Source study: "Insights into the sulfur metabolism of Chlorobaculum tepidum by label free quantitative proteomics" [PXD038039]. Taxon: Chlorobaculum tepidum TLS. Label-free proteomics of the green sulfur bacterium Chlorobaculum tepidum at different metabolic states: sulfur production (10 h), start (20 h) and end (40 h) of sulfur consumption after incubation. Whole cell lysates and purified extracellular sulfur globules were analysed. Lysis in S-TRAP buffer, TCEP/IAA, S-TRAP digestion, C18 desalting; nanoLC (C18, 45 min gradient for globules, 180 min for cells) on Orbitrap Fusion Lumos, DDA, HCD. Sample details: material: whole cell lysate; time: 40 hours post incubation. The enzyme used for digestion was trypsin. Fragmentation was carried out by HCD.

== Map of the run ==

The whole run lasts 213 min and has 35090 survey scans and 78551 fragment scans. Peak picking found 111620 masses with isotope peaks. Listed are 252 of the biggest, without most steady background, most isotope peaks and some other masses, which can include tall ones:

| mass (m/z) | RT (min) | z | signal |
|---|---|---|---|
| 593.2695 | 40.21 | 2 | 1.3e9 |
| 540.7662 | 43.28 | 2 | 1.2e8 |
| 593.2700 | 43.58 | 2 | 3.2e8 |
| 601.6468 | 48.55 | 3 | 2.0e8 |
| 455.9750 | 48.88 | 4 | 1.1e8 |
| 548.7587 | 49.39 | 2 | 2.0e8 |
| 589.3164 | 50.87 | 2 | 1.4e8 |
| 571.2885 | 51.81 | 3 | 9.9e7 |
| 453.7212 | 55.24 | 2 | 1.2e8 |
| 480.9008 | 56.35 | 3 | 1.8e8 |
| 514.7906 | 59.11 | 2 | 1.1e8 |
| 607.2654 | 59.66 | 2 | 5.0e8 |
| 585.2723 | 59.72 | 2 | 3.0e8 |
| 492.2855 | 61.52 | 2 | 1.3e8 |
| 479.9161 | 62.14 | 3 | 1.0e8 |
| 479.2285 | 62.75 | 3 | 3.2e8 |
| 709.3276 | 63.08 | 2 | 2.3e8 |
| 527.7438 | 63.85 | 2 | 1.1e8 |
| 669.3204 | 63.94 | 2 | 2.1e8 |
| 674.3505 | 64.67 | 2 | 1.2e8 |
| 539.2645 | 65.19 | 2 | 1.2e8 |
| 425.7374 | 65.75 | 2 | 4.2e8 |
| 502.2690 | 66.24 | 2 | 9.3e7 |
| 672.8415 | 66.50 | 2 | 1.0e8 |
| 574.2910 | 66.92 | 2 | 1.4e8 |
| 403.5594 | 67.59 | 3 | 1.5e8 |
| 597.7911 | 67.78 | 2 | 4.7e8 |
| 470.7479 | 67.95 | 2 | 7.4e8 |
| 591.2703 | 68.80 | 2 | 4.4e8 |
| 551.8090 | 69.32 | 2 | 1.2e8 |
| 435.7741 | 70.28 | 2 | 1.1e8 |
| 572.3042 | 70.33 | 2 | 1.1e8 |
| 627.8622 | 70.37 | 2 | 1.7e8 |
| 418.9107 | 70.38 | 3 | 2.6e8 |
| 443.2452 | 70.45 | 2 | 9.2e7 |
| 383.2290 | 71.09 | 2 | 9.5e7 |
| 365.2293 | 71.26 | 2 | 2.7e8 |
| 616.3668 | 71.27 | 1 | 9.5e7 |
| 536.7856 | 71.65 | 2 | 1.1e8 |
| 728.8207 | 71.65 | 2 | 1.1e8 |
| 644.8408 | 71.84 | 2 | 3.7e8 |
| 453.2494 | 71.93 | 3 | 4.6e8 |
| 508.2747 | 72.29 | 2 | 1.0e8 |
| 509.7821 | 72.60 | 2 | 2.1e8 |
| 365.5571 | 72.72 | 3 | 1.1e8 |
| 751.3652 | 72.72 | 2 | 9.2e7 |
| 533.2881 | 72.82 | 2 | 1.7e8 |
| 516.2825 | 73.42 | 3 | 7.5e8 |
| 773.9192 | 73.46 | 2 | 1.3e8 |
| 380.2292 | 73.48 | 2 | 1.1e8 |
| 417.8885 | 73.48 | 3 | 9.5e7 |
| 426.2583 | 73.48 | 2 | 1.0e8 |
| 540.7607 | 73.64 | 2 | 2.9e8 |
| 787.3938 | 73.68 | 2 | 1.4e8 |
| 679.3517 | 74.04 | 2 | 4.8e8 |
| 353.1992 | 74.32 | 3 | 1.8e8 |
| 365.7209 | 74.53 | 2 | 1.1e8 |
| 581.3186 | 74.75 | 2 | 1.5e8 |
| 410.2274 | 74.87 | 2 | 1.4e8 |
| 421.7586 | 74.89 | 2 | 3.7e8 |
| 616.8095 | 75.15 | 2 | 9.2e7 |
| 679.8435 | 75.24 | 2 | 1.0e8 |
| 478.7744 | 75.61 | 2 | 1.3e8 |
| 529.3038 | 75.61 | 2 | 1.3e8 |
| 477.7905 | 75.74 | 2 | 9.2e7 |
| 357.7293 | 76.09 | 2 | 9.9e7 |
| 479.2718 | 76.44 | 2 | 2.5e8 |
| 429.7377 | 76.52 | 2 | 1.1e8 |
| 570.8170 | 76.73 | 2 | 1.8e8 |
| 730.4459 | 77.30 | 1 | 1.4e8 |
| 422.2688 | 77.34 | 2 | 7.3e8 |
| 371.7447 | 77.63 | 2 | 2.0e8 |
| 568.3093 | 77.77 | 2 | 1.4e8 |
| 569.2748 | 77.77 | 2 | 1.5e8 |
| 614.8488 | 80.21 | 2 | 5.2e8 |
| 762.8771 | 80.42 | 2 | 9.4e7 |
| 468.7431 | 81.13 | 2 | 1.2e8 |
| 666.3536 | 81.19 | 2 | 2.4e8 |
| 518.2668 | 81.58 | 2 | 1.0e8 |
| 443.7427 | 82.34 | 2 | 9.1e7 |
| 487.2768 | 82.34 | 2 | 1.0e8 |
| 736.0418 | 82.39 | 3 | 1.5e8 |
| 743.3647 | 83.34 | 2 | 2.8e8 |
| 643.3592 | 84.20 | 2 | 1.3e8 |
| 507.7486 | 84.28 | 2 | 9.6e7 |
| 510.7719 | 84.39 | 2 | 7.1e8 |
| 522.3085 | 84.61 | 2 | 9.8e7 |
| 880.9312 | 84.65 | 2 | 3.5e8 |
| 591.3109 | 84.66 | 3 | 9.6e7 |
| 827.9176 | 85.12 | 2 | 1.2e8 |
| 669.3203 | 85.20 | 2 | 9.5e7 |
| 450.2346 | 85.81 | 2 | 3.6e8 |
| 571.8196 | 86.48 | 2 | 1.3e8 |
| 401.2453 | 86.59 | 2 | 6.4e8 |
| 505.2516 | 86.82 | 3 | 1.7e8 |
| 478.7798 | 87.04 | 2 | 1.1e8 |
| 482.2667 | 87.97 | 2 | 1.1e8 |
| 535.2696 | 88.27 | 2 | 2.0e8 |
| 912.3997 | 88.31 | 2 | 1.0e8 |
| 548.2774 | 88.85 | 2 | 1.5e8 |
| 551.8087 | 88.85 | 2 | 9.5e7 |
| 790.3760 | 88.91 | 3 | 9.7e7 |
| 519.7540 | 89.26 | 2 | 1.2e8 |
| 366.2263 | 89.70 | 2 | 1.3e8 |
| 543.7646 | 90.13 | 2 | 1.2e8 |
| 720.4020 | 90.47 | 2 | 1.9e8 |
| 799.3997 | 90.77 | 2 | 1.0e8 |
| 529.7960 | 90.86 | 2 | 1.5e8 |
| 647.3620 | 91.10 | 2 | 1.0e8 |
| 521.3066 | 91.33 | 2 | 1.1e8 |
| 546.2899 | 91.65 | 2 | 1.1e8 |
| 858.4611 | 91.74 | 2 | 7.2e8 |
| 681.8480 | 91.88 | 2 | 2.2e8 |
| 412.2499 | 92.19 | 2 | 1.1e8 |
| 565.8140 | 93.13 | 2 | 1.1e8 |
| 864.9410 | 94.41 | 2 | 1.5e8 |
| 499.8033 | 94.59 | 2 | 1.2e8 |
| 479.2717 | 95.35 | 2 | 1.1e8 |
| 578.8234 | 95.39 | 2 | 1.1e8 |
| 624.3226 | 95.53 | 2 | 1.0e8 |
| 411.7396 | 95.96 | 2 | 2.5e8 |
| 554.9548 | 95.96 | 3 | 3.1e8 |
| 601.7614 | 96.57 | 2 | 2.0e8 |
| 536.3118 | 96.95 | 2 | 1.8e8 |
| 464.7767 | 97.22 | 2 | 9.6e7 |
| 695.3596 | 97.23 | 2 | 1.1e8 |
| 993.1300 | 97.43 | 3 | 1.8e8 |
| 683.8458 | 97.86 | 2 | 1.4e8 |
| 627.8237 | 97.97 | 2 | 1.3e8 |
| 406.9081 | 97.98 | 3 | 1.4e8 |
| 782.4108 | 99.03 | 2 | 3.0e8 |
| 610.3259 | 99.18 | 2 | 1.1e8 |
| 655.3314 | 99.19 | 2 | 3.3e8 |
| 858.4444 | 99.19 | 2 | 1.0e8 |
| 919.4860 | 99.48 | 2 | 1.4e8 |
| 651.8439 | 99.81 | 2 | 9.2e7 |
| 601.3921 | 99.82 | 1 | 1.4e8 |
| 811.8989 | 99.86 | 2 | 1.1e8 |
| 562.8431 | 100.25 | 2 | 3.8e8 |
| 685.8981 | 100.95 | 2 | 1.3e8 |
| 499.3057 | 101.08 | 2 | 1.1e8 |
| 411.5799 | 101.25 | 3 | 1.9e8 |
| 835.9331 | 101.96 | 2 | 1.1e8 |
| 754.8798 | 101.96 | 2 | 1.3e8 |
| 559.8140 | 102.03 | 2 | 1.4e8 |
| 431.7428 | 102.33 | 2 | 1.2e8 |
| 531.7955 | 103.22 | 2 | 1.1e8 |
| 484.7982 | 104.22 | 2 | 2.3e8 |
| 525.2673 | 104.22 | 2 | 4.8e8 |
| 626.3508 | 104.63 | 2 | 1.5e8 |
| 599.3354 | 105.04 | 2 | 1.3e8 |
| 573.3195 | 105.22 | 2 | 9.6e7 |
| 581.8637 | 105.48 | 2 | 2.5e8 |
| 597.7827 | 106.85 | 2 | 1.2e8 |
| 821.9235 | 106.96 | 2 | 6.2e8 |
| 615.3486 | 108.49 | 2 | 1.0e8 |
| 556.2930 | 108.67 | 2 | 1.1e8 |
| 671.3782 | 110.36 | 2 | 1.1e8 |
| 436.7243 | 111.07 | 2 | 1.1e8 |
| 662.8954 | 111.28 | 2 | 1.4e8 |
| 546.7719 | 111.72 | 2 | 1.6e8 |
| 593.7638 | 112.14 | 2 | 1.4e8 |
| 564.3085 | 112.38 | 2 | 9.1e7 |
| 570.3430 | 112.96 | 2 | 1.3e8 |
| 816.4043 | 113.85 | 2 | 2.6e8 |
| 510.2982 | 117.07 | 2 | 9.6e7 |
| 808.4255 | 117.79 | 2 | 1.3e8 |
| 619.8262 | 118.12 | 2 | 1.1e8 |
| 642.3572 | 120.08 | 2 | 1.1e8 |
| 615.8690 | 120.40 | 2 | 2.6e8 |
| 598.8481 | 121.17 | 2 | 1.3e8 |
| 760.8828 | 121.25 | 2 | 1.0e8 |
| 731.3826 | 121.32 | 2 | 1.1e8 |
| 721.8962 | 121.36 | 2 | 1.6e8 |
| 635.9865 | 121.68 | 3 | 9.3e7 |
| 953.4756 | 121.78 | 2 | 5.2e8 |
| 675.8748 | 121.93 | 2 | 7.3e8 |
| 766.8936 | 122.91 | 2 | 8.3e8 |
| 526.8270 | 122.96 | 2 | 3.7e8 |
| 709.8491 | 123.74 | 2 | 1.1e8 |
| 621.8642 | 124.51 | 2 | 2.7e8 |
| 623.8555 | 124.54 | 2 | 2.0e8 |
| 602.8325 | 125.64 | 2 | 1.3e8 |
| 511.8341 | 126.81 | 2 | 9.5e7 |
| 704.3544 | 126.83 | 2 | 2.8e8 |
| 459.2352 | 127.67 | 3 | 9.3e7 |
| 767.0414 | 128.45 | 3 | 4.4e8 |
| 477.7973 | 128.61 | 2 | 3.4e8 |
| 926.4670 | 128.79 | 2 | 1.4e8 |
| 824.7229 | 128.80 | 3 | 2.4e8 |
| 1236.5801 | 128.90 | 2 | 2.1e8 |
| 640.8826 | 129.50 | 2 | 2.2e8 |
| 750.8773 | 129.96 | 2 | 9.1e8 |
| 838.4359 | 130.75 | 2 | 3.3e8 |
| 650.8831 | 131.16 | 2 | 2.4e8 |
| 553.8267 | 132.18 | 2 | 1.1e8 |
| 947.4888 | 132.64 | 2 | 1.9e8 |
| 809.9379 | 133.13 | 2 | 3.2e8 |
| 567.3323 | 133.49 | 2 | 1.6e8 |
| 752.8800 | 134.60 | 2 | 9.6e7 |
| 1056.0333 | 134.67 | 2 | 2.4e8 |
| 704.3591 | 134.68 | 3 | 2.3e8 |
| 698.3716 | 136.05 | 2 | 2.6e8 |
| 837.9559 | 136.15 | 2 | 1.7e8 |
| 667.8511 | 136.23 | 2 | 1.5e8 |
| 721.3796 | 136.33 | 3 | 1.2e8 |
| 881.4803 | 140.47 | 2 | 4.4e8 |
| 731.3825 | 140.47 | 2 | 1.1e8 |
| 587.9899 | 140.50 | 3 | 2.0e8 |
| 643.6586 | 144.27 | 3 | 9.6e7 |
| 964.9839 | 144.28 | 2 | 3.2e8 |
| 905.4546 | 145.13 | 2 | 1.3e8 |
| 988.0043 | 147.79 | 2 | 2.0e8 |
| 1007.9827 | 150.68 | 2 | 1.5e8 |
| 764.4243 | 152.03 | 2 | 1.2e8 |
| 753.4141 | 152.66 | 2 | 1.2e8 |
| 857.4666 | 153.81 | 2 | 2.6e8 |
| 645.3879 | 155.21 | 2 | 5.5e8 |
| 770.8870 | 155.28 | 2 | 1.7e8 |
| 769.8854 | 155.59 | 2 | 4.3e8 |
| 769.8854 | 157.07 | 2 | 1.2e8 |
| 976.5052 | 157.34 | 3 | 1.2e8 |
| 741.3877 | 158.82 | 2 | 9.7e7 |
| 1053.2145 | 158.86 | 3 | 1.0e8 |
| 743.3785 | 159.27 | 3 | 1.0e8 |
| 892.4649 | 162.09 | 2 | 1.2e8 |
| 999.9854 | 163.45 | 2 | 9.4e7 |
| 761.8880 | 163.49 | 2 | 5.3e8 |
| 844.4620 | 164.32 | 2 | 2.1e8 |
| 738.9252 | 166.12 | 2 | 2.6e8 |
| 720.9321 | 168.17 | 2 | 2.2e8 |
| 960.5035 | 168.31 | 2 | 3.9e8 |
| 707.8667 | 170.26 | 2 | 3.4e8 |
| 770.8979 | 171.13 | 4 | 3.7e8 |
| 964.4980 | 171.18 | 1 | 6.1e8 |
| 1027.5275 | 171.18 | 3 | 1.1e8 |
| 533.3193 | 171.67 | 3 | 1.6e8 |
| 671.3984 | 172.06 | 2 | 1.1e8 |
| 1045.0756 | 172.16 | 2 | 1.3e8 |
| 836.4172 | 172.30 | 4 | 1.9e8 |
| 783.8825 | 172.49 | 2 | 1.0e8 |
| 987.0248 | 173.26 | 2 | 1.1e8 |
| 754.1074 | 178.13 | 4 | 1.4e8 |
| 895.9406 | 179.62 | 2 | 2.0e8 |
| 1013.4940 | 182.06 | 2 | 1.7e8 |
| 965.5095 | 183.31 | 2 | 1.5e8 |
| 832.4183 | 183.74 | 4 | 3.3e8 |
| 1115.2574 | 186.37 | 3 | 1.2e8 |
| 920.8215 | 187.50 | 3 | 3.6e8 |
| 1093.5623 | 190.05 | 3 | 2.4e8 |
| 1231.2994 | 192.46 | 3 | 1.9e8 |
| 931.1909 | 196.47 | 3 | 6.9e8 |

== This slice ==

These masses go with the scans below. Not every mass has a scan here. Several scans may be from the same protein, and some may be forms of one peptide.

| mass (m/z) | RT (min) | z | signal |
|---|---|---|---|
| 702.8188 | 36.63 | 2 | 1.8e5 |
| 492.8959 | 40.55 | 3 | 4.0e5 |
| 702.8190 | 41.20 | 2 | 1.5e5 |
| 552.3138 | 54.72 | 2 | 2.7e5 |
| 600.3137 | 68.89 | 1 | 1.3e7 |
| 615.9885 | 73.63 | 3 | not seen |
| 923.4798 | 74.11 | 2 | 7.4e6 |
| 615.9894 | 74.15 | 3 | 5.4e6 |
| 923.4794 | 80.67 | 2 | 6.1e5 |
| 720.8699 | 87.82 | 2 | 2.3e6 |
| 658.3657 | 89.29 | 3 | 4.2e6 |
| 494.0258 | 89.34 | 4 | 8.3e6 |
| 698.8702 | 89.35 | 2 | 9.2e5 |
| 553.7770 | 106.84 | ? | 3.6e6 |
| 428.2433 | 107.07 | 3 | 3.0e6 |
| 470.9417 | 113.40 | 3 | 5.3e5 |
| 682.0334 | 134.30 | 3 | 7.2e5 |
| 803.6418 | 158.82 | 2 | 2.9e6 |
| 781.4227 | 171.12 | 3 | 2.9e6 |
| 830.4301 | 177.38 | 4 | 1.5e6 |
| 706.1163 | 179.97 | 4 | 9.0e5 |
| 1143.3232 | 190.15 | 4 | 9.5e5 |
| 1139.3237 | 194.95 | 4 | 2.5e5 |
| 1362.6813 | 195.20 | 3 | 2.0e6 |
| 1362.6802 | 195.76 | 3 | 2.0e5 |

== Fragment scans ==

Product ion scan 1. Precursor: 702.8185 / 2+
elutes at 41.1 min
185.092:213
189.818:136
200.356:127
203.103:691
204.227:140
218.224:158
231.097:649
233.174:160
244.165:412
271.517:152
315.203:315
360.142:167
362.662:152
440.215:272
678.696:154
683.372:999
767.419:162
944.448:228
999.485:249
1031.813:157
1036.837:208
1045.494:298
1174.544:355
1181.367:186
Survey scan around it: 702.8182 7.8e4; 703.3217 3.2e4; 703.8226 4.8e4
Putative IDs:
1) TEETNM(ox)PAAEAPK (99%)
Source protein: Chlorosome envelope protein H (csmH, H2VFJ1)
Explained peaks: y2 = 244.165, y3 = 315.203, y7 = 683.372, y9 = 944.448, y10 = 1045.494, y11 = 1174.544, b2 = 231.097, b3 = 360.142, a2 = 203.103, internal-PAAEA = 440.215

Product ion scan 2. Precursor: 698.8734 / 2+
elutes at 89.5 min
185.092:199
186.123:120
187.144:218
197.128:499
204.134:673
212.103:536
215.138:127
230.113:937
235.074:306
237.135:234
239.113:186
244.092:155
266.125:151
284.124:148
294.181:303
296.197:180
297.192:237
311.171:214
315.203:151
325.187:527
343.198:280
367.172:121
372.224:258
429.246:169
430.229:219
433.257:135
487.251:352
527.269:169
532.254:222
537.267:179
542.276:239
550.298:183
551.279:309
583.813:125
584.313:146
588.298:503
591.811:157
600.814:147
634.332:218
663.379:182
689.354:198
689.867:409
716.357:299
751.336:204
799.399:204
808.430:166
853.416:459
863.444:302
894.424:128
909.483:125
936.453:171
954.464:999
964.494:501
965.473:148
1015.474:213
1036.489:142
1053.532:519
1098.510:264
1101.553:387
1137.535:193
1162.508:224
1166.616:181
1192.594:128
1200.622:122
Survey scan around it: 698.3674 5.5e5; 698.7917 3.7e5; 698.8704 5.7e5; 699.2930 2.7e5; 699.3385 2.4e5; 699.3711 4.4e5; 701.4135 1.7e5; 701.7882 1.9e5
Putative IDs:
1) PVVHTSESGAATLK (99%)
Source protein: Chlorosome envelope protein H (csmH, H2VFJ1)
Explained peaks: y9 = 863.444, y10 = 964.494, y11 = 1101.553, y11++ = 551.279, y12 = 1200.622, y12++ = 600.814, b2 = 197.128, b3 = 296.197, b4 = 433.257, b9 = 894.424, b10 = 965.473, y11-H2O++ = 542.276, y12-H2O++ = 591.811, precursor-H2O++ = 689.867

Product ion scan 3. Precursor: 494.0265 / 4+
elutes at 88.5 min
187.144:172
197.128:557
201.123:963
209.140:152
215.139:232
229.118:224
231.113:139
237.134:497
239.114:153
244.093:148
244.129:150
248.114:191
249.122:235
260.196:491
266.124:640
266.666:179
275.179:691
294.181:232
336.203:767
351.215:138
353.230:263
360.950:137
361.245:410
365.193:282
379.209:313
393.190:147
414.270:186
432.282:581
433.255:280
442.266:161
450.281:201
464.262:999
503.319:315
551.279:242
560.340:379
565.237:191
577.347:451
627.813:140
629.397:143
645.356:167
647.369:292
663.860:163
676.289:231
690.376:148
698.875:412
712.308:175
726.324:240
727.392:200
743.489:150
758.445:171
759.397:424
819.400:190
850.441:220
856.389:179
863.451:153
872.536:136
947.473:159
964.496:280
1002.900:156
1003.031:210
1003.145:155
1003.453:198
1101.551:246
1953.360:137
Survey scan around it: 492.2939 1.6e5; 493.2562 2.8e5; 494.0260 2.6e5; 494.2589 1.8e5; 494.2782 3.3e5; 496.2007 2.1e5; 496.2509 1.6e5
Against scan 2, this peptide measures about 576.34 Da heavier. The peaks in common include scan 2's y9, y10, y11 and y11++. Shifted by that mass: that scan's b3 to 872.536 (b8 here).
Putative IDs:
1) VVHQIPVVHTSESGAATLK (98%)
Source protein: Chlorosome envelope protein H (csmH, H2VFJ1)
Explained peaks: y2 = 260.196, y3 = 361.245, y4 = 432.282, y5 = 503.319, y6 = 560.340, y7 = 647.369, y9 = 863.451, y10 = 964.496, y11 = 1101.551, y11++ = 551.279, y14++ = 698.875, b3 = 336.203, b4 = 464.262, b5 = 577.347, b8 = 872.536, b12++ = 663.860, y4-H2O = 414.270, y10-NH3 = 947.473, internal-AAT = 244.129, internal-VHQ = 365.193, internal-HQI = 379.209, internal-PVVH = 433.255

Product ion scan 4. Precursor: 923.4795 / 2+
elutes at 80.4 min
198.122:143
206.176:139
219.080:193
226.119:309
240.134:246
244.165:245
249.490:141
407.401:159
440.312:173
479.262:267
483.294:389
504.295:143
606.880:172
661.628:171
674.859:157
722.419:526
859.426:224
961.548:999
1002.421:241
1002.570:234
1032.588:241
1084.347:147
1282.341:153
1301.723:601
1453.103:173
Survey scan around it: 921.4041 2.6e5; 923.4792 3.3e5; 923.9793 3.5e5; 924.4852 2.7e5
Putative IDs:
1) AM(ox)TPQPTAAPAAPAAPAAPK (90%)
Source protein: Chlorosome envelope protein H (csmH, H2VFJ1)
Explained peaks: y2 = 244.165, y5 = 483.294, y8 = 722.419, y11 = 961.548, y12 = 1032.588, y15 = 1301.723, b2 = 219.080, internal-PQ-CO = 198.122, internal-PQ = 226.119, internal-AAP = 240.134, internal-PAAPAA = 479.262

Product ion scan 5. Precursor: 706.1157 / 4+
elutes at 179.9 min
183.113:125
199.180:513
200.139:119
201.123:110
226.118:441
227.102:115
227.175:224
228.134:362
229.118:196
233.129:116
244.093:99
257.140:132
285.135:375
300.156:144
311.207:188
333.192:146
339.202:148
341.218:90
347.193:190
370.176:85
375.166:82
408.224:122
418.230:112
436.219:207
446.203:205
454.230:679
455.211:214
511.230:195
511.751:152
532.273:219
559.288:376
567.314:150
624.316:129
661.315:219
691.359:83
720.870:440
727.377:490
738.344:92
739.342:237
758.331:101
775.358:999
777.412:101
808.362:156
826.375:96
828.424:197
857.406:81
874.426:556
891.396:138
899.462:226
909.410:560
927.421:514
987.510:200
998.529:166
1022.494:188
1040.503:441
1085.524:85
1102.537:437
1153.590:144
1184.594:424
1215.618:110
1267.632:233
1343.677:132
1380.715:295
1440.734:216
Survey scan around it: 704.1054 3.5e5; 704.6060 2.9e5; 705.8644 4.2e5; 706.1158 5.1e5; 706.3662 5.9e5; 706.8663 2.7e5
Putative IDs:
1) HFPELDSTILNLPGAIDLVNENAAEK at M+1 (99%)
Source protein: Bacteriochlorophyllide d C-20 methyltransferase (bchU, Q8KGE0)
Explained peaks: y3 = 347.193, y4 = 418.230, y5 = 532.273, y6 = 661.315, y7 = 775.358, y8 = 874.426, y9 = 987.510, y10 = 1102.537, y11 = 1215.618, y13 = 1343.677, y14 = 1440.734, y14++ = 720.870, y15++ = 777.412, b2 = 285.135, b4 = 511.230, b5 = 624.316, b6 = 739.342, b6++ = 370.176, b7 = 826.375, b8 = 927.421, b9 = 1040.503, b10 = 1153.590, b11 = 1267.632, b12 = 1380.715, y7-NH3 = 758.331, y8-NH3 = 857.406, b7-H2O = 808.362, b8-H2O = 909.410, b8-H2O++ = 455.211, b9-H2O = 1022.494, b9-H2O++ = 511.751, a2 = 257.140, internal-IL-CO = 199.180, internal-LN-CO = 200.139, internal-LD-CO = 201.123, internal-PGA = 226.118, internal-PE = 227.102, internal-IL = 227.175, internal-LN = 228.134, internal-LD = 229.118, internal-NE = 244.093, internal-AID = 300.156, internal-LPGA = 339.202, internal-ILN = 341.218, internal-PGAID = 454.230, internal-PGAIDL = 567.314

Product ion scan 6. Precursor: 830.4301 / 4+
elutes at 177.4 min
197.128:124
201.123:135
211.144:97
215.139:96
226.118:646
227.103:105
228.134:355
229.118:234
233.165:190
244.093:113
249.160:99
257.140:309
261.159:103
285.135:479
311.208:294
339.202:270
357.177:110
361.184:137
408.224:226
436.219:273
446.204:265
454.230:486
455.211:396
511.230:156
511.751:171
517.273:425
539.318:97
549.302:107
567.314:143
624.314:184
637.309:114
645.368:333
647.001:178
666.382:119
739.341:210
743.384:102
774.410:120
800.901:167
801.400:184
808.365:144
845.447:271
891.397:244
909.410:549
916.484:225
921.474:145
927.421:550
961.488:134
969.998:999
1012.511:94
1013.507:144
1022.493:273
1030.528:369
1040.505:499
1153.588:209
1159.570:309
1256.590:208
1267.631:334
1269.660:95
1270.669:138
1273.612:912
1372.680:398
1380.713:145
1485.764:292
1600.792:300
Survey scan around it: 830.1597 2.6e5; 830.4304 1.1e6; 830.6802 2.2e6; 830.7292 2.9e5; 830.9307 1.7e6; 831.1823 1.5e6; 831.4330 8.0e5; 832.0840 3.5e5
Putative IDs:
1) HFPELDSTILNLPGAIDLVNENAAEKGVADR (99%)
Source protein: Bacteriochlorophyllide d C-20 methyltransferase (bchU, Q8KGE0)
Explained peaks: y3 = 361.184, y5 = 517.273, y6 = 645.368, y7 = 774.410, y8 = 845.447, y9 = 916.484, y10 = 1030.528, y11 = 1159.570, y12 = 1273.612, y12++ = 637.309, y13 = 1372.680, y14 = 1485.764, y14++ = 743.384, y15 = 1600.792, y15++ = 800.901, y18++ = 921.474, y19++ = 969.998, y19+++ = 647.001, b2 = 285.135, b4 = 511.230, b5 = 624.314, b6 = 739.341, b8 = 927.421, b9 = 1040.505, b10 = 1153.588, b11 = 1267.631, b12 = 1380.713, y10-H2O = 1012.511, y10-NH3 = 1013.507, y12-NH3 = 1256.590, y19-NH3++ = 961.488, b7-H2O = 808.365, b8-H2O = 909.410, b8-H2O++ = 455.211, b9-H2O = 1022.493, b9-H2O++ = 511.751, a2 = 257.140, internal-TI-H2O = 197.128, internal-LD-CO = 201.123, internal-LP = 211.144, internal-TI = 215.139, internal-PGA = 226.118, internal-PE = 227.103, internal-LN = 228.134, internal-LD = 229.118, internal-NE = 244.093, internal-LPGA = 339.202, internal-GAID = 357.177, internal-PGAID = 454.230, internal-PGAIDL = 567.314, y15++ M+1 = 801.400

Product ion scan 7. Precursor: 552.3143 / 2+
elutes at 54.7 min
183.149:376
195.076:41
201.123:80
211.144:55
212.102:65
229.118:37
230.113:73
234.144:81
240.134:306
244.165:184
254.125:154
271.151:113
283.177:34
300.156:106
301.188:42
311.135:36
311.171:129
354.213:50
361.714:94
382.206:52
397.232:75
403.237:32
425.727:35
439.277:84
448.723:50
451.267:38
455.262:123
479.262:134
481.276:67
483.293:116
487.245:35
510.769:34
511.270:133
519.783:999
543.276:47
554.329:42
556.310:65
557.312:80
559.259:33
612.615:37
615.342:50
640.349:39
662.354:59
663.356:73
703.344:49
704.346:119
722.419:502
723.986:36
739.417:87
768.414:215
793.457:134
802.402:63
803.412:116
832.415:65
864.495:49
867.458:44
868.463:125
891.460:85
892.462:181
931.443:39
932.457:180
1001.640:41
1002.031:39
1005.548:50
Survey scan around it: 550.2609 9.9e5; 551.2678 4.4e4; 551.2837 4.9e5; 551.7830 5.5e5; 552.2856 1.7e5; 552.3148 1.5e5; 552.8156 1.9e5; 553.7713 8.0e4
Relative to scan 4, this peptide measures about 742.33 Da lighter. Shared peaks include scan 4's y2, y5 and y8.
Putative IDs:
1) AAPAAPAAPAAPK (99%)
Source protein: Chlorosome envelope protein H (csmH, H2VFJ1)
Explained peaks: y2 = 244.165, y5 = 483.293, y6 = 554.329, y8 = 722.419, y8++ = 361.714, y9 = 793.457, y9++ = 397.232, y10 = 864.495, y11++ = 481.276, b3 = 240.134, b4 = 311.171, b5 = 382.206, b6 = 479.262, a4 = 283.177, a5 = 354.213, a6 = 451.267

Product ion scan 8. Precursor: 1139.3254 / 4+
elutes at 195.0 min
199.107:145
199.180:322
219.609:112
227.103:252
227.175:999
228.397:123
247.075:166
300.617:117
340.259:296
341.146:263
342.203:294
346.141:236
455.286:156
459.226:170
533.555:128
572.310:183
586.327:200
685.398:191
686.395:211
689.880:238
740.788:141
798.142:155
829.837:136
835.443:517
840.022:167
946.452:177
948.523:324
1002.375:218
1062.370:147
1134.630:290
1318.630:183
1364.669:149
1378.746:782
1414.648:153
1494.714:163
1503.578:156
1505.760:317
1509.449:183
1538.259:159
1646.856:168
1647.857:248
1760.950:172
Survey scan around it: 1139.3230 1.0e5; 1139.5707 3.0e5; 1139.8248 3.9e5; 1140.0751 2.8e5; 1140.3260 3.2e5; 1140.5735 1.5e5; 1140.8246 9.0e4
Putative IDs:
1) LLILDM(ox)VIDDPENPNFDYLSHYILGAGMPFSVLGFKEQAR (35%)
2) LLILDMVIDDPENPNFDYLSHYILGAGM(ox)PFSVLGFKEQAR (25%)
3) other (40%)
The fragments leave the site open.
Source protein: Bacteriochlorophyllide d C-20 methyltransferase (bchU, Q8KGE0), if the peptide is right
Explained peaks, assuming the first: y7 = 835.443, y8 = 948.523, y10 = 1134.630, y12 = 1378.746, y12++ = 689.880, b2 = 227.175, b3 = 340.259, a2 = 199.180, internal-PEN = 341.146, internal-ILD = 342.203, internal-LILD = 455.286

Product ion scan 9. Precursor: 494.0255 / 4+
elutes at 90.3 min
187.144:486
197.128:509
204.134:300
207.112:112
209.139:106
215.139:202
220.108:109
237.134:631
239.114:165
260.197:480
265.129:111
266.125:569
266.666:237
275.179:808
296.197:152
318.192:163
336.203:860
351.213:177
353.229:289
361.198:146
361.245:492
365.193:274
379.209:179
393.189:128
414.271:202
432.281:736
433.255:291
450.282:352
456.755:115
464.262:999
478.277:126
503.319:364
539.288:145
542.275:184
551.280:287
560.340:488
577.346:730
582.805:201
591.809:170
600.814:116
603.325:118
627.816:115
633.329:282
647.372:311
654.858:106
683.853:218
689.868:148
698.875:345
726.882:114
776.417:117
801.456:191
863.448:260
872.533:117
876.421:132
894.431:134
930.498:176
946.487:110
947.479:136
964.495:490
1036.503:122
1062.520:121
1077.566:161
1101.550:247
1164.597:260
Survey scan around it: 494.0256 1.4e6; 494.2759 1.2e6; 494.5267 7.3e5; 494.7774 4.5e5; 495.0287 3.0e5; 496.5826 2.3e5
The same precursor as scan 3, but 2 min later. The peaks in common include scan 3's y5, y6, y7, y9, y10, y11, y11++ and y14++.
Putative IDs:
1) VVHQIPVVHTSESGAATLK (95%)
Source protein: Chlorosome envelope protein H (csmH, H2VFJ1)
Explained peaks: y2 = 260.197, y3 = 361.245, y4 = 432.281, y5 = 503.319, y6 = 560.340, y7 = 647.372, y8 = 776.417, y9 = 863.448, y10 = 964.495, y11 = 1101.550, y11++ = 551.280, y12++ = 600.814, y14++ = 698.875, b3 = 336.203, b4 = 464.262, b5 = 577.346, b8 = 872.533, y4-H2O = 414.271, y10-H2O = 946.487, y11-H2O++ = 542.275, y12-H2O++ = 591.809, y14-H2O++ = 689.868, b3-H2O = 318.192, b12-H2O++ = 654.858, b14-H2O++ = 726.882, internal-PV = 197.128, internal-VH-CO = 209.139, internal-VH = 237.134, internal-HT = 239.114, internal-HQ = 266.125, internal-PVV = 296.197, internal-VHQ = 365.193, internal-HQI = 379.209, internal-PVVH = 433.255, internal-VHQI = 478.277
Probable second peptide in the scan: ITTSFELNRVDGK/3 at m/z 493.93, with y2 = 204.134, b2 = 215.139, y7 = 801.456, y8 = 930.498, y9 = 1077.566, y10 = 1164.597

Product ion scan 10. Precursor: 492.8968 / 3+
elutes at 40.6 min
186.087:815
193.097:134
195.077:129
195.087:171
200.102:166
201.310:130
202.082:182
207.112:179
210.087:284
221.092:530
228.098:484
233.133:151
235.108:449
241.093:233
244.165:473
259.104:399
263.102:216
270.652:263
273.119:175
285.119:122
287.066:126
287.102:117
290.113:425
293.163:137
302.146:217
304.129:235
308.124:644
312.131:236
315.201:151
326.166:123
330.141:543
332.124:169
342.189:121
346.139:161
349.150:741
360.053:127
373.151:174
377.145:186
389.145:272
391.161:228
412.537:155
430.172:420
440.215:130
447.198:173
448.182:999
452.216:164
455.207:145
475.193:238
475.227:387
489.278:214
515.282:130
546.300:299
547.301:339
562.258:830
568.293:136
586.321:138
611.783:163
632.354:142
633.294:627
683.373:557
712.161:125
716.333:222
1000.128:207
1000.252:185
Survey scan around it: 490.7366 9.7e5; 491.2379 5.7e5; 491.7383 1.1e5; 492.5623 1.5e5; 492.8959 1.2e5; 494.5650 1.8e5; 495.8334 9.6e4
Putative IDs:
1) ATEETNM(ox)PAAEAPK at M+1 (75%)
2) other (25%)
Source protein: Chlorosome envelope protein H (csmH, H2VFJ1), if the peptide is right
Explained peaks: y2 = 244.165, y3 = 315.201, y5 = 515.282, y6 = 586.321, y7 = 683.373, y7++ = 342.189

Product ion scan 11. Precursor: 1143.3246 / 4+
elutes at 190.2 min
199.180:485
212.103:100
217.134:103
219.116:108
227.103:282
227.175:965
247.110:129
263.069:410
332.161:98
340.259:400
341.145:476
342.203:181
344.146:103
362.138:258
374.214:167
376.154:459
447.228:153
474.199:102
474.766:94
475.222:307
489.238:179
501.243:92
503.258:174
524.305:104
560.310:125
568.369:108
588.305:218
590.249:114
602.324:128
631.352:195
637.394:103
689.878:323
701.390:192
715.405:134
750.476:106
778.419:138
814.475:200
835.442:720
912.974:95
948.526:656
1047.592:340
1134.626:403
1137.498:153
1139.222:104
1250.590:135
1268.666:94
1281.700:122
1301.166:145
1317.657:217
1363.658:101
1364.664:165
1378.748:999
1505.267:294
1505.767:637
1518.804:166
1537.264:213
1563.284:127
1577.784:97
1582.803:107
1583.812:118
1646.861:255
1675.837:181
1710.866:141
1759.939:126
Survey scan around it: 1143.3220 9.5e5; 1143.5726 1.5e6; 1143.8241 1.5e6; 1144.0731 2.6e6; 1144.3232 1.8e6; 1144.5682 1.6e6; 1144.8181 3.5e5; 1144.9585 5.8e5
Putative IDs:
1) LLILDM(ox)VIDDPENPNFDYLSHYILGAGM(ox)PFSVLGFKEQAR (90%)
Source protein: Bacteriochlorophyllide d C-20 methyltransferase (bchU, Q8KGE0)
Explained peaks: y3 = 374.214, y4 = 503.258, y5 = 631.352, y6 = 778.419, y7 = 835.442, y8 = 948.526, y8++ = 474.766, y9 = 1047.592, y9++ = 524.305, y10 = 1134.626, y11 = 1281.700, y12 = 1378.748, y12++ = 689.878, y14 = 1582.803, y16 = 1710.866, y27++ = 1537.264, b2 = 227.175, b3 = 340.259, b5 = 568.369, b6 = 715.405, b7 = 814.475, y14-CH4SO = 1518.804, y16-CH4SO = 1646.861, y17-CH4SO = 1759.939, y27-CH4SO++ = 1505.267, b7-CH4SO = 750.476, b14-NH3 = 1577.784, a2 = 199.180, internal-NP = 212.103, internal-M(ox)V-CO = 219.116, internal-PE = 227.103, internal-M(ox)V = 247.110, internal-DM(ox) = 263.069, internal-PFS = 332.161, internal-PEN = 341.145, internal-ILD = 342.203, internal-IDD = 344.146, internal-DM(ox)V = 362.138, internal-LDM(ox) = 376.154, internal-PNFD = 474.199, internal-LDM(ox)V = 475.222, internal-ILDM(ox) = 489.238, internal-YLSH = 501.243, y27-CH4SO++ M+1 = 1505.767, y14 M+1 = 1583.812

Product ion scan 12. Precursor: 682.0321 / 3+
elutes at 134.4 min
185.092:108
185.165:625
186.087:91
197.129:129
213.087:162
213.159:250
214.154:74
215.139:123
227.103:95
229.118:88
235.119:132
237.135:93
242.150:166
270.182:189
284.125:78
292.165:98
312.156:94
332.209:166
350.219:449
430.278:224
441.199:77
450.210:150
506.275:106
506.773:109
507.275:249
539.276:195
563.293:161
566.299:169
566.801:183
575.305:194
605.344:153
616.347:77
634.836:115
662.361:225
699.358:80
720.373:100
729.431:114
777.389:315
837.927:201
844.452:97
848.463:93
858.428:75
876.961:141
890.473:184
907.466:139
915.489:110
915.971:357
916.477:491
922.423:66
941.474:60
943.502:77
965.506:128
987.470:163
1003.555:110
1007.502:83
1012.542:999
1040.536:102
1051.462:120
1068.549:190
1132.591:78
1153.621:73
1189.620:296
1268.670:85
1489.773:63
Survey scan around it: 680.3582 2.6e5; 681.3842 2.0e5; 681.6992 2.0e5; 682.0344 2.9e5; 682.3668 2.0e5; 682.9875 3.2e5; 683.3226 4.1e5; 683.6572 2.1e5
Putative IDs:
1) YKEILESLGYKDVTMVR (90%)
Source protein: Bacteriochlorophyllide d C-20 methyltransferase (bchU, Q8KGE0)
Explained peaks: y4 = 506.275, y5 = 605.344, y6 = 720.373, y7 = 848.463, y9 = 1068.549, y11 = 1268.670, y11++ = 634.836, y12++ = 699.358, y15++ = 876.961, b2 = 292.165

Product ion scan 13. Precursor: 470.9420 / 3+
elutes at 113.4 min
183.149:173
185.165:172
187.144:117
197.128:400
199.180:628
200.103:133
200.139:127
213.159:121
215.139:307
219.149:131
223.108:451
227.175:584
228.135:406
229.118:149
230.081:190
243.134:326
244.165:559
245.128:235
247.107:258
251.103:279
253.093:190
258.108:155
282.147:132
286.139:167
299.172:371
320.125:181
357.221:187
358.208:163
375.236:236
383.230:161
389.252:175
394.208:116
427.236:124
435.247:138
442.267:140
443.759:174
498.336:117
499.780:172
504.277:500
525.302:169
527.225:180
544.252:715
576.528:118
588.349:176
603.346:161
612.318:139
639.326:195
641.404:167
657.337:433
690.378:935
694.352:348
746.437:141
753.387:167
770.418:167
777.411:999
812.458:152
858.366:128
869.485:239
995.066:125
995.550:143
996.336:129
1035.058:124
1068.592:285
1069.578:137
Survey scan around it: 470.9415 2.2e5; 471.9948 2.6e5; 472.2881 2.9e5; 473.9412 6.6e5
Putative IDs:
1) KYDHLLVQAVKP (99%)
Source protein: Bacteriochlorophyllide d C-20 methyltransferase (bchU, Q8KGE0)
Explained peaks: y2 = 244.165, y6 = 641.404, b4 = 544.252, b5 = 657.337, b6 = 770.418, b7 = 869.485, b7++ = 435.247, b9 = 1068.592, y5-NH3 = 525.302, b4-NH3 = 527.225, b5-H2O = 639.326, b6-NH3 = 753.387, internal-VQA = 299.172

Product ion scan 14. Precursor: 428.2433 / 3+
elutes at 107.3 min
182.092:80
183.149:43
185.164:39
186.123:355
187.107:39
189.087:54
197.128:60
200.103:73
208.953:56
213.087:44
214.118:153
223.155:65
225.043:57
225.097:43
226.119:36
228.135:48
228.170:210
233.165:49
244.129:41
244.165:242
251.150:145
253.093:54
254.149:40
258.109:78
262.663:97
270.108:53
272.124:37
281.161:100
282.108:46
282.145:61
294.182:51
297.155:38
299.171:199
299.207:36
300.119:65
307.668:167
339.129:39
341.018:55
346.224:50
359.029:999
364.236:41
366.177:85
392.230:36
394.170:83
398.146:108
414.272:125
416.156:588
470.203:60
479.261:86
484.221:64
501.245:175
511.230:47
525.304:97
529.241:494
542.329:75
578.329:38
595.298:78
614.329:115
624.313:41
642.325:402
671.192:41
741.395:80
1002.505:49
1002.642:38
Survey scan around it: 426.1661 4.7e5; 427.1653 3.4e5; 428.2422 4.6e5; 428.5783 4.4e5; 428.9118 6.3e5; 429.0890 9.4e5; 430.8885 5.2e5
Relative to scan 13, this peptide measures about 128.10 Da lighter. The peaks in common include scan 13's y2. Moved by the same mass: scan 13's b4 to 416.156 (b3 here), b5 to 529.241 (b4 here), b6 to 642.325 (b5 here), b7 to 741.395 (b6 here).
Putative IDs:
1) YDHLLVQAVKP (99%)
Source protein: Bacteriochlorophyllide d C-20 methyltransferase (bchU, Q8KGE0)
Explained peaks: y2 = 244.165, y4 = 414.272, y5 = 542.329, b3 = 416.156, b4 = 529.241, b5 = 642.325, b6 = 741.395, y5-NH3 = 525.304, b3-H2O = 398.146, b4-H2O = 511.230, b5-H2O = 624.313, a4 = 501.245, a5 = 614.329, internal-VQA = 299.171, internal-AVK = 299.207, internal-HLL = 364.236, internal-DHL = 366.177, internal-DHLL = 479.261

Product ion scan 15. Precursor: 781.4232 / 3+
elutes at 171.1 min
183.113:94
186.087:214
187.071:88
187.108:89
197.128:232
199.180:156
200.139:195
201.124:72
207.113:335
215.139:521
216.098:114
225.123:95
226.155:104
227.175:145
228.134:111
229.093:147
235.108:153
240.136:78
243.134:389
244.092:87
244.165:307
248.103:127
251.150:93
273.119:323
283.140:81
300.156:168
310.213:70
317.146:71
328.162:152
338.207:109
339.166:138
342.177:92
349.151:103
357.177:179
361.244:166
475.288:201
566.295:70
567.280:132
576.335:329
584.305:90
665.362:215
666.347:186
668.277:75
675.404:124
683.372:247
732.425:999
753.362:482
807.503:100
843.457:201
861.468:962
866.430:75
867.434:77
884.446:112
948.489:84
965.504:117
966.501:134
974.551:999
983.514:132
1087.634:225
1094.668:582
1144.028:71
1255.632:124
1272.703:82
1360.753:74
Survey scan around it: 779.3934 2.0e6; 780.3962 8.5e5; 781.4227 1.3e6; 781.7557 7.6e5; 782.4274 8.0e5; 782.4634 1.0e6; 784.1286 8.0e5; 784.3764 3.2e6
Putative IDs:
1) EIINNVNSVSGQIIEGVTNTLK (98%)
Source protein: Chlorosome envelope protein H (csmH, H2VFJ1)
Explained peaks: y3 = 361.244, y4 = 475.288, y5 = 576.335, y6 = 675.404, y6++ = 338.207, y7 = 732.425, y8 = 861.468, y9 = 974.551, y10 = 1087.634, b2 = 243.134, b5 = 584.305, b6 = 683.372, b8 = 884.446, b9 = 983.514, b12 = 1255.632, y8-H2O = 843.457, b2-H2O = 225.123, b5-H2O = 566.295, b5-NH3 = 567.280, b6-H2O = 665.362, b6-NH3 = 666.347, b8-H2O = 866.430, b9-H2O = 965.504, a2 = 215.139, internal-VT-H2O = 183.113, internal-GQ = 186.087, internal-EG = 187.071, internal-SV = 187.108, internal-II-CO = 199.180, internal-IN-CO = 200.139, internal-VT = 201.124, internal-TN = 216.098, internal-II = 227.175, internal-IN = 228.134, internal-NN = 229.093, internal-SGQ = 273.119, internal-IEG = 300.156, internal-TNT = 317.146, internal-NNV = 328.162, internal-INN = 342.177, b8-H2O M+1 = 867.434, b9-H2O M+1 = 966.501

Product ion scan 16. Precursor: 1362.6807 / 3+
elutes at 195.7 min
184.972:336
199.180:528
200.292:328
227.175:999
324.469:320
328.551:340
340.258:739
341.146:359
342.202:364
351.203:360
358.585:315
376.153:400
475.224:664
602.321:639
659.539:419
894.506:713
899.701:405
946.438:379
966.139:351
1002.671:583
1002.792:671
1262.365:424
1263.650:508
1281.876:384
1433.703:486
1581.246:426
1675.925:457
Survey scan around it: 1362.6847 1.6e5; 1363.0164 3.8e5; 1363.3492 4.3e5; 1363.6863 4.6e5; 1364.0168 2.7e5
Compared with scan 11, the neutral mass is about 484.25 Da lighter. Shared peaks include that scan's b2 and b3. Moved by the same mass: that scan's y7 to 351.203 (y3 here), y12 to 894.506 (y8 here).
Putative IDs:
1) LLILDM(ox)VIDDPENPNFDYLSHYILGAGM(ox)PFSVLGFK (60%)
2) other (40%)
Source protein: Bacteriochlorophyllide d C-20 methyltransferase (bchU, Q8KGE0), if the peptide is right
Explained peaks: y3 = 351.203, y8 = 894.506, b2 = 227.175, b3 = 340.258, a2 = 199.180, internal-PEN = 341.146, internal-ILD = 342.202, internal-LDM(ox) = 376.153, internal-LDM(ox)V = 475.224

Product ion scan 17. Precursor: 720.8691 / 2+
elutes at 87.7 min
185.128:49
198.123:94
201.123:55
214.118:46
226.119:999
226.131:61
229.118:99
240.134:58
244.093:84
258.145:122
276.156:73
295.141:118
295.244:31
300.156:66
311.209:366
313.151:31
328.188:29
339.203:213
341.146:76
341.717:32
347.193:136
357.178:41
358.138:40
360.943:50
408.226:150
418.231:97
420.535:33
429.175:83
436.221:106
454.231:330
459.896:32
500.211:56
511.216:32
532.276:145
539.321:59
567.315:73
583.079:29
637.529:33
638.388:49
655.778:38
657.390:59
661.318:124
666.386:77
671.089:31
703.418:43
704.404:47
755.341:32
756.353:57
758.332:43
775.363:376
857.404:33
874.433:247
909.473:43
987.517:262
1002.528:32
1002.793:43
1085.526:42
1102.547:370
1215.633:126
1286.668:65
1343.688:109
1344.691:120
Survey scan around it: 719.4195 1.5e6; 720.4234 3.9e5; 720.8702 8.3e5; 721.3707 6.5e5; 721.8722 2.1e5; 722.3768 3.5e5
Putative IDs:
1) PGAIDLVNENAAEK (99%)
Source protein: Bacteriochlorophyllide d C-20 methyltransferase (bchU, Q8KGE0)
Explained peaks: y2 = 276.156, y3 = 347.193, y4 = 418.231, y5 = 532.276, y6 = 661.318, y7 = 775.363, y8 = 874.433, y9 = 987.517, y10 = 1102.547, y11 = 1215.633, y12 = 1286.668, y13 = 1343.688, b3 = 226.119, b4 = 339.203, b5 = 454.231, b6 = 567.315, b7 = 666.386, b9 = 909.473, y2-H2O = 258.145, y7-NH3 = 758.332, y8-NH3 = 857.404, y10-NH3 = 1085.526, b5-H2O = 436.221, a3 = 198.123, a4 = 311.209, a6 = 539.321, a7 = 638.388, internal-AI = 185.128, internal-ID-CO = 201.123, internal-VN = 214.118, internal-ID = 229.118, internal-NE = 244.093, internal-AID = 300.156, internal-DLV = 328.188, internal-GAID = 357.178, internal-NEN = 358.138, internal-NENA = 429.175, y13 M+1 = 1344.691

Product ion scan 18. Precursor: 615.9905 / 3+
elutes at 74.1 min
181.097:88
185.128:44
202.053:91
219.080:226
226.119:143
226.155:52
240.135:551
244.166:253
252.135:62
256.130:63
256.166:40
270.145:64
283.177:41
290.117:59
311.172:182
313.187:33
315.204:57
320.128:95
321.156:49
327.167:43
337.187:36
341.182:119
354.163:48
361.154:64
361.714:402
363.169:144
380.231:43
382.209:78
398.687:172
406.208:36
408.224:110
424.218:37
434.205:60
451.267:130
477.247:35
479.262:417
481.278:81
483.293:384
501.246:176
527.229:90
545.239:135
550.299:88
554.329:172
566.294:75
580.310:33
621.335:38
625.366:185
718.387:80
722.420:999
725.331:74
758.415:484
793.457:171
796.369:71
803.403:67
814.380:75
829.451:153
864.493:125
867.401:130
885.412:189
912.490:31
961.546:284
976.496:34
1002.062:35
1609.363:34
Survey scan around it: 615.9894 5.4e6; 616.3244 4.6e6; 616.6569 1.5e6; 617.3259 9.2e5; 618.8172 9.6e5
The same neutral mass as scan 4, in a different charge state, but 6 min earlier. The peaks in common include scan 4's b2, y2, y5, y8 and y11.
Putative IDs:
1) AM(ox)TPQPTAAPAAPAAPAAPK (99%)
Source protein: Chlorosome envelope protein H (csmH, H2VFJ1)
Explained peaks: y2 = 244.166, y3 = 315.204, y5 = 483.293, y6 = 554.329, y7 = 625.366, y7++ = 313.187, y8 = 722.420, y8++ = 361.714, y9 = 793.457, y10 = 864.493, y11 = 961.546, y11++ = 481.278, b2 = 219.080, b3 = 320.128, b5 = 545.239, b8 = 814.380, b9 = 885.412, y2-H2O = 226.155, b3-CH4SO = 256.130, b5-H2O = 527.229, b7-H2O = 725.331, b8-H2O = 796.369, b9-H2O = 867.401, internal-PQ = 226.119, internal-AAP = 240.135, internal-PTA-H2O = 252.135, internal-PTA = 270.145, internal-AAPA = 311.172, internal-TPQ = 327.167, internal-PAAP = 337.187, internal-PTAA = 341.182, internal-PAAPA = 408.224, internal-TPQP = 424.218, internal-PAAPAA = 479.262, internal-PQPTAA = 566.294

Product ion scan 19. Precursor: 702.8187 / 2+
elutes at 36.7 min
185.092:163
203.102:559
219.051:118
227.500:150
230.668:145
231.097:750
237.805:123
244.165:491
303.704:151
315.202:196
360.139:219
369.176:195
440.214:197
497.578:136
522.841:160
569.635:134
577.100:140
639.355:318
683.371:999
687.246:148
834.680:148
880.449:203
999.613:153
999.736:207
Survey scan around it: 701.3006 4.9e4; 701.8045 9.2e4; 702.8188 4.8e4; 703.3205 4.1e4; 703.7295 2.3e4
Same precursor as scan 1, but 4 min earlier. The peaks in common include scan 1's b2, b3, y2, y3 and y7.
Putative IDs:
1) TEETNM(ox)PAAEAPK (90%)
Source protein: Chlorosome envelope protein H (csmH, H2VFJ1)
Explained peaks: y2 = 244.165, y3 = 315.202, y7 = 683.371, b2 = 231.097, b3 = 360.139, y9-CH4SO = 880.449, a2 = 203.102, internal-PAAE = 369.176, internal-PAAEA = 440.214

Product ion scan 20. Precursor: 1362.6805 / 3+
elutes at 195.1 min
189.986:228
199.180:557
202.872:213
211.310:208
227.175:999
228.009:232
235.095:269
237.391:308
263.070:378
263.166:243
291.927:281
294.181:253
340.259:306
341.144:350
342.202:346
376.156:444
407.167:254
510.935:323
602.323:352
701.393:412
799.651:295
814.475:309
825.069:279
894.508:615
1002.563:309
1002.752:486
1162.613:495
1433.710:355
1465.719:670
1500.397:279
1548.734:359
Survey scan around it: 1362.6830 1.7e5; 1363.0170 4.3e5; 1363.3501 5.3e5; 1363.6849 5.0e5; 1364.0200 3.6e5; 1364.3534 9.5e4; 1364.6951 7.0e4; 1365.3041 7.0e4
Relative to scan 11, this peptide measures about 484.25 Da lighter. Recurring here: scan 11's b2, b3 and b7. Shifted by that mass: scan 11's y12 to 894.508 (y8 here).
Putative IDs:
1) LLILDM(ox)VIDDPENPNFDYLSHYILGAGM(ox)PFSVLGFK (60%)
2) other (40%)
Source protein: Bacteriochlorophyllide d C-20 methyltransferase (bchU, Q8KGE0), if the peptide is right
Explained peaks: y2 = 294.181, y8 = 894.508, b2 = 227.175, b3 = 340.259, b7 = 814.475, a2 = 199.180, internal-PEN = 341.144, internal-ILD = 342.202, internal-LDM(ox) = 376.156

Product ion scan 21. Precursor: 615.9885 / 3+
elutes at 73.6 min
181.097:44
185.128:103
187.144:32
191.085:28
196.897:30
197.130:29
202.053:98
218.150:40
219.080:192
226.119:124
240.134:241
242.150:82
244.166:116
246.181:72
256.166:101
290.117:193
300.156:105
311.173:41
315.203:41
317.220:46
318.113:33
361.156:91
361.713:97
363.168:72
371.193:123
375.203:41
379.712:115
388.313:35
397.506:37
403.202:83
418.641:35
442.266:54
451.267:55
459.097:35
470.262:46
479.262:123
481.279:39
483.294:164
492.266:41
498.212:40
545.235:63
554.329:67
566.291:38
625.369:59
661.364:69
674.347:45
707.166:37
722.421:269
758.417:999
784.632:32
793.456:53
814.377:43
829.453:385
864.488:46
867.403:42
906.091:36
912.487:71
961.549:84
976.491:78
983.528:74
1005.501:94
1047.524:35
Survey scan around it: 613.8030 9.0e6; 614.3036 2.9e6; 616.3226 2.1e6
The same neutral mass as scan 4, at another charge, but 7 min earlier. Shared peaks include scan 4's b2, y2, y5, y8 and y11.
Putative IDs:
1) AM(ox)TPQPTAAPAAPAAPAAPK (99%)
Source protein: Chlorosome envelope protein H (csmH, H2VFJ1)
Explained peaks: y2 = 244.166, y3 = 315.203, y5 = 483.294, y5++ = 242.150, y6 = 554.329, y7 = 625.369, y8 = 722.421, y8++ = 361.713, y9 = 793.456, y10 = 864.488, y11 = 961.549, y11++ = 481.279, b2 = 219.080, b5 = 545.235, b8 = 814.377, b9-H2O = 867.403, a2 = 191.085, internal-AAP = 240.134, internal-AAPA = 311.173, internal-PAAPAA = 479.262, internal-PQPTAA = 566.291
Probable second peptide in the scan: IAAM(ox)APGSSAAIR/2 at m/z 616.32, with b2 = 185.128, b3 = 256.166, b4 = 403.202, y7 = 661.364, y8 = 758.417, y9 = 829.453, y10 = 976.491, y11 = 1047.524

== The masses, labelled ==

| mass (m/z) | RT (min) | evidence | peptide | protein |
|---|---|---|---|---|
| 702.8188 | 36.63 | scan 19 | TEETNM(ox)PAAEAPK | csmH |
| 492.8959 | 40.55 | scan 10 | ATEETNM(ox)PAAEAPK at M+1 (uncertain) | csmH, if the peptide is right |
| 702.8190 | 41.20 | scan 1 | TEETNM(ox)PAAEAPK | csmH |
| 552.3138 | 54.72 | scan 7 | AAPAAPAAPAAPK | csmH |
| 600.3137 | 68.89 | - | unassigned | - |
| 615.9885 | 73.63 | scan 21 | AM(ox)TPQPTAAPAAPAAPAAPK | csmH |
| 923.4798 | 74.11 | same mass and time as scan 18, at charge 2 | AM(ox)TPQPTAAPAAPAAPAAPK | csmH |
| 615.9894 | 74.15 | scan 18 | AM(ox)TPQPTAAPAAPAAPAAPK | csmH |
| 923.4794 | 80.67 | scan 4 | AM(ox)TPQPTAAPAAPAAPAAPK | csmH |
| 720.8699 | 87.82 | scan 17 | PGAIDLVNENAAEK | bchU |
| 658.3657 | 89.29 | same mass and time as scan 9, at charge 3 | VVHQIPVVHTSESGAATLK | csmH |
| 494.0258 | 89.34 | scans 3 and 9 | VVHQIPVVHTSESGAATLK | csmH |
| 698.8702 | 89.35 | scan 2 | PVVHTSESGAATLK | csmH |
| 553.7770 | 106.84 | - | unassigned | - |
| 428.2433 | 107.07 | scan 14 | YDHLLVQAVKP | bchU |
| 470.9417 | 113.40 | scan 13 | KYDHLLVQAVKP | bchU |
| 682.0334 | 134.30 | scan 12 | YKEILESLGYKDVTMVR | bchU |
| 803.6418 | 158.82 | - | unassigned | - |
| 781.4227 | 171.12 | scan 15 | EIINNVNSVSGQIIEGVTNTLK | csmH |
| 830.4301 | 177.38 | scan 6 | HFPELDSTILNLPGAIDLVNENAAEKGVADR | bchU |
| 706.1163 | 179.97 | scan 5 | HFPELDSTILNLPGAIDLVNENAAEK at M+1 | bchU |
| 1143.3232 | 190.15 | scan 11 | LLILDM(ox)VIDDPENPNFDYLSHYILGAGM(ox)PFSVLGFKEQAR | bchU |
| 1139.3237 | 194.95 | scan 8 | LLILDM(ox)VIDDPENPNFDYLSHYILGAGMPFSVLGFKEQAR (only a guess) | bchU, if the peptide is right |
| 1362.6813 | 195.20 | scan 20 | LLILDM(ox)VIDDPENPNFDYLSHYILGAGM(ox)PFSVLGFK (uncertain) | bchU, if the peptide is right |
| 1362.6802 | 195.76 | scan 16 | LLILDM(ox)VIDDPENPNFDYLSHYILGAGM(ox)PFSVLGFK (uncertain) | bchU, if the peptide is right |

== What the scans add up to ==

- Scans 1, 2, 3, 4, 7, 9, 15, 18, 19 and 21: 6 peptides of Chlorosome envelope protein H (csmH, H2VFJ1). These scans cover residues 3-15, 77-98 and 168-206 of its 212 residues. Scan 10 may belong here too.
- Scans 5, 6, 11, 12, 13, 14 and 17: 7 peptides of Bacteriochlorophyllide d C-20 methyltransferase (bchU, Q8KGE0). These scans cover residues 190-220 and 270-338 of its 338 residues. Scans 8, 16 and 20 may belong here too.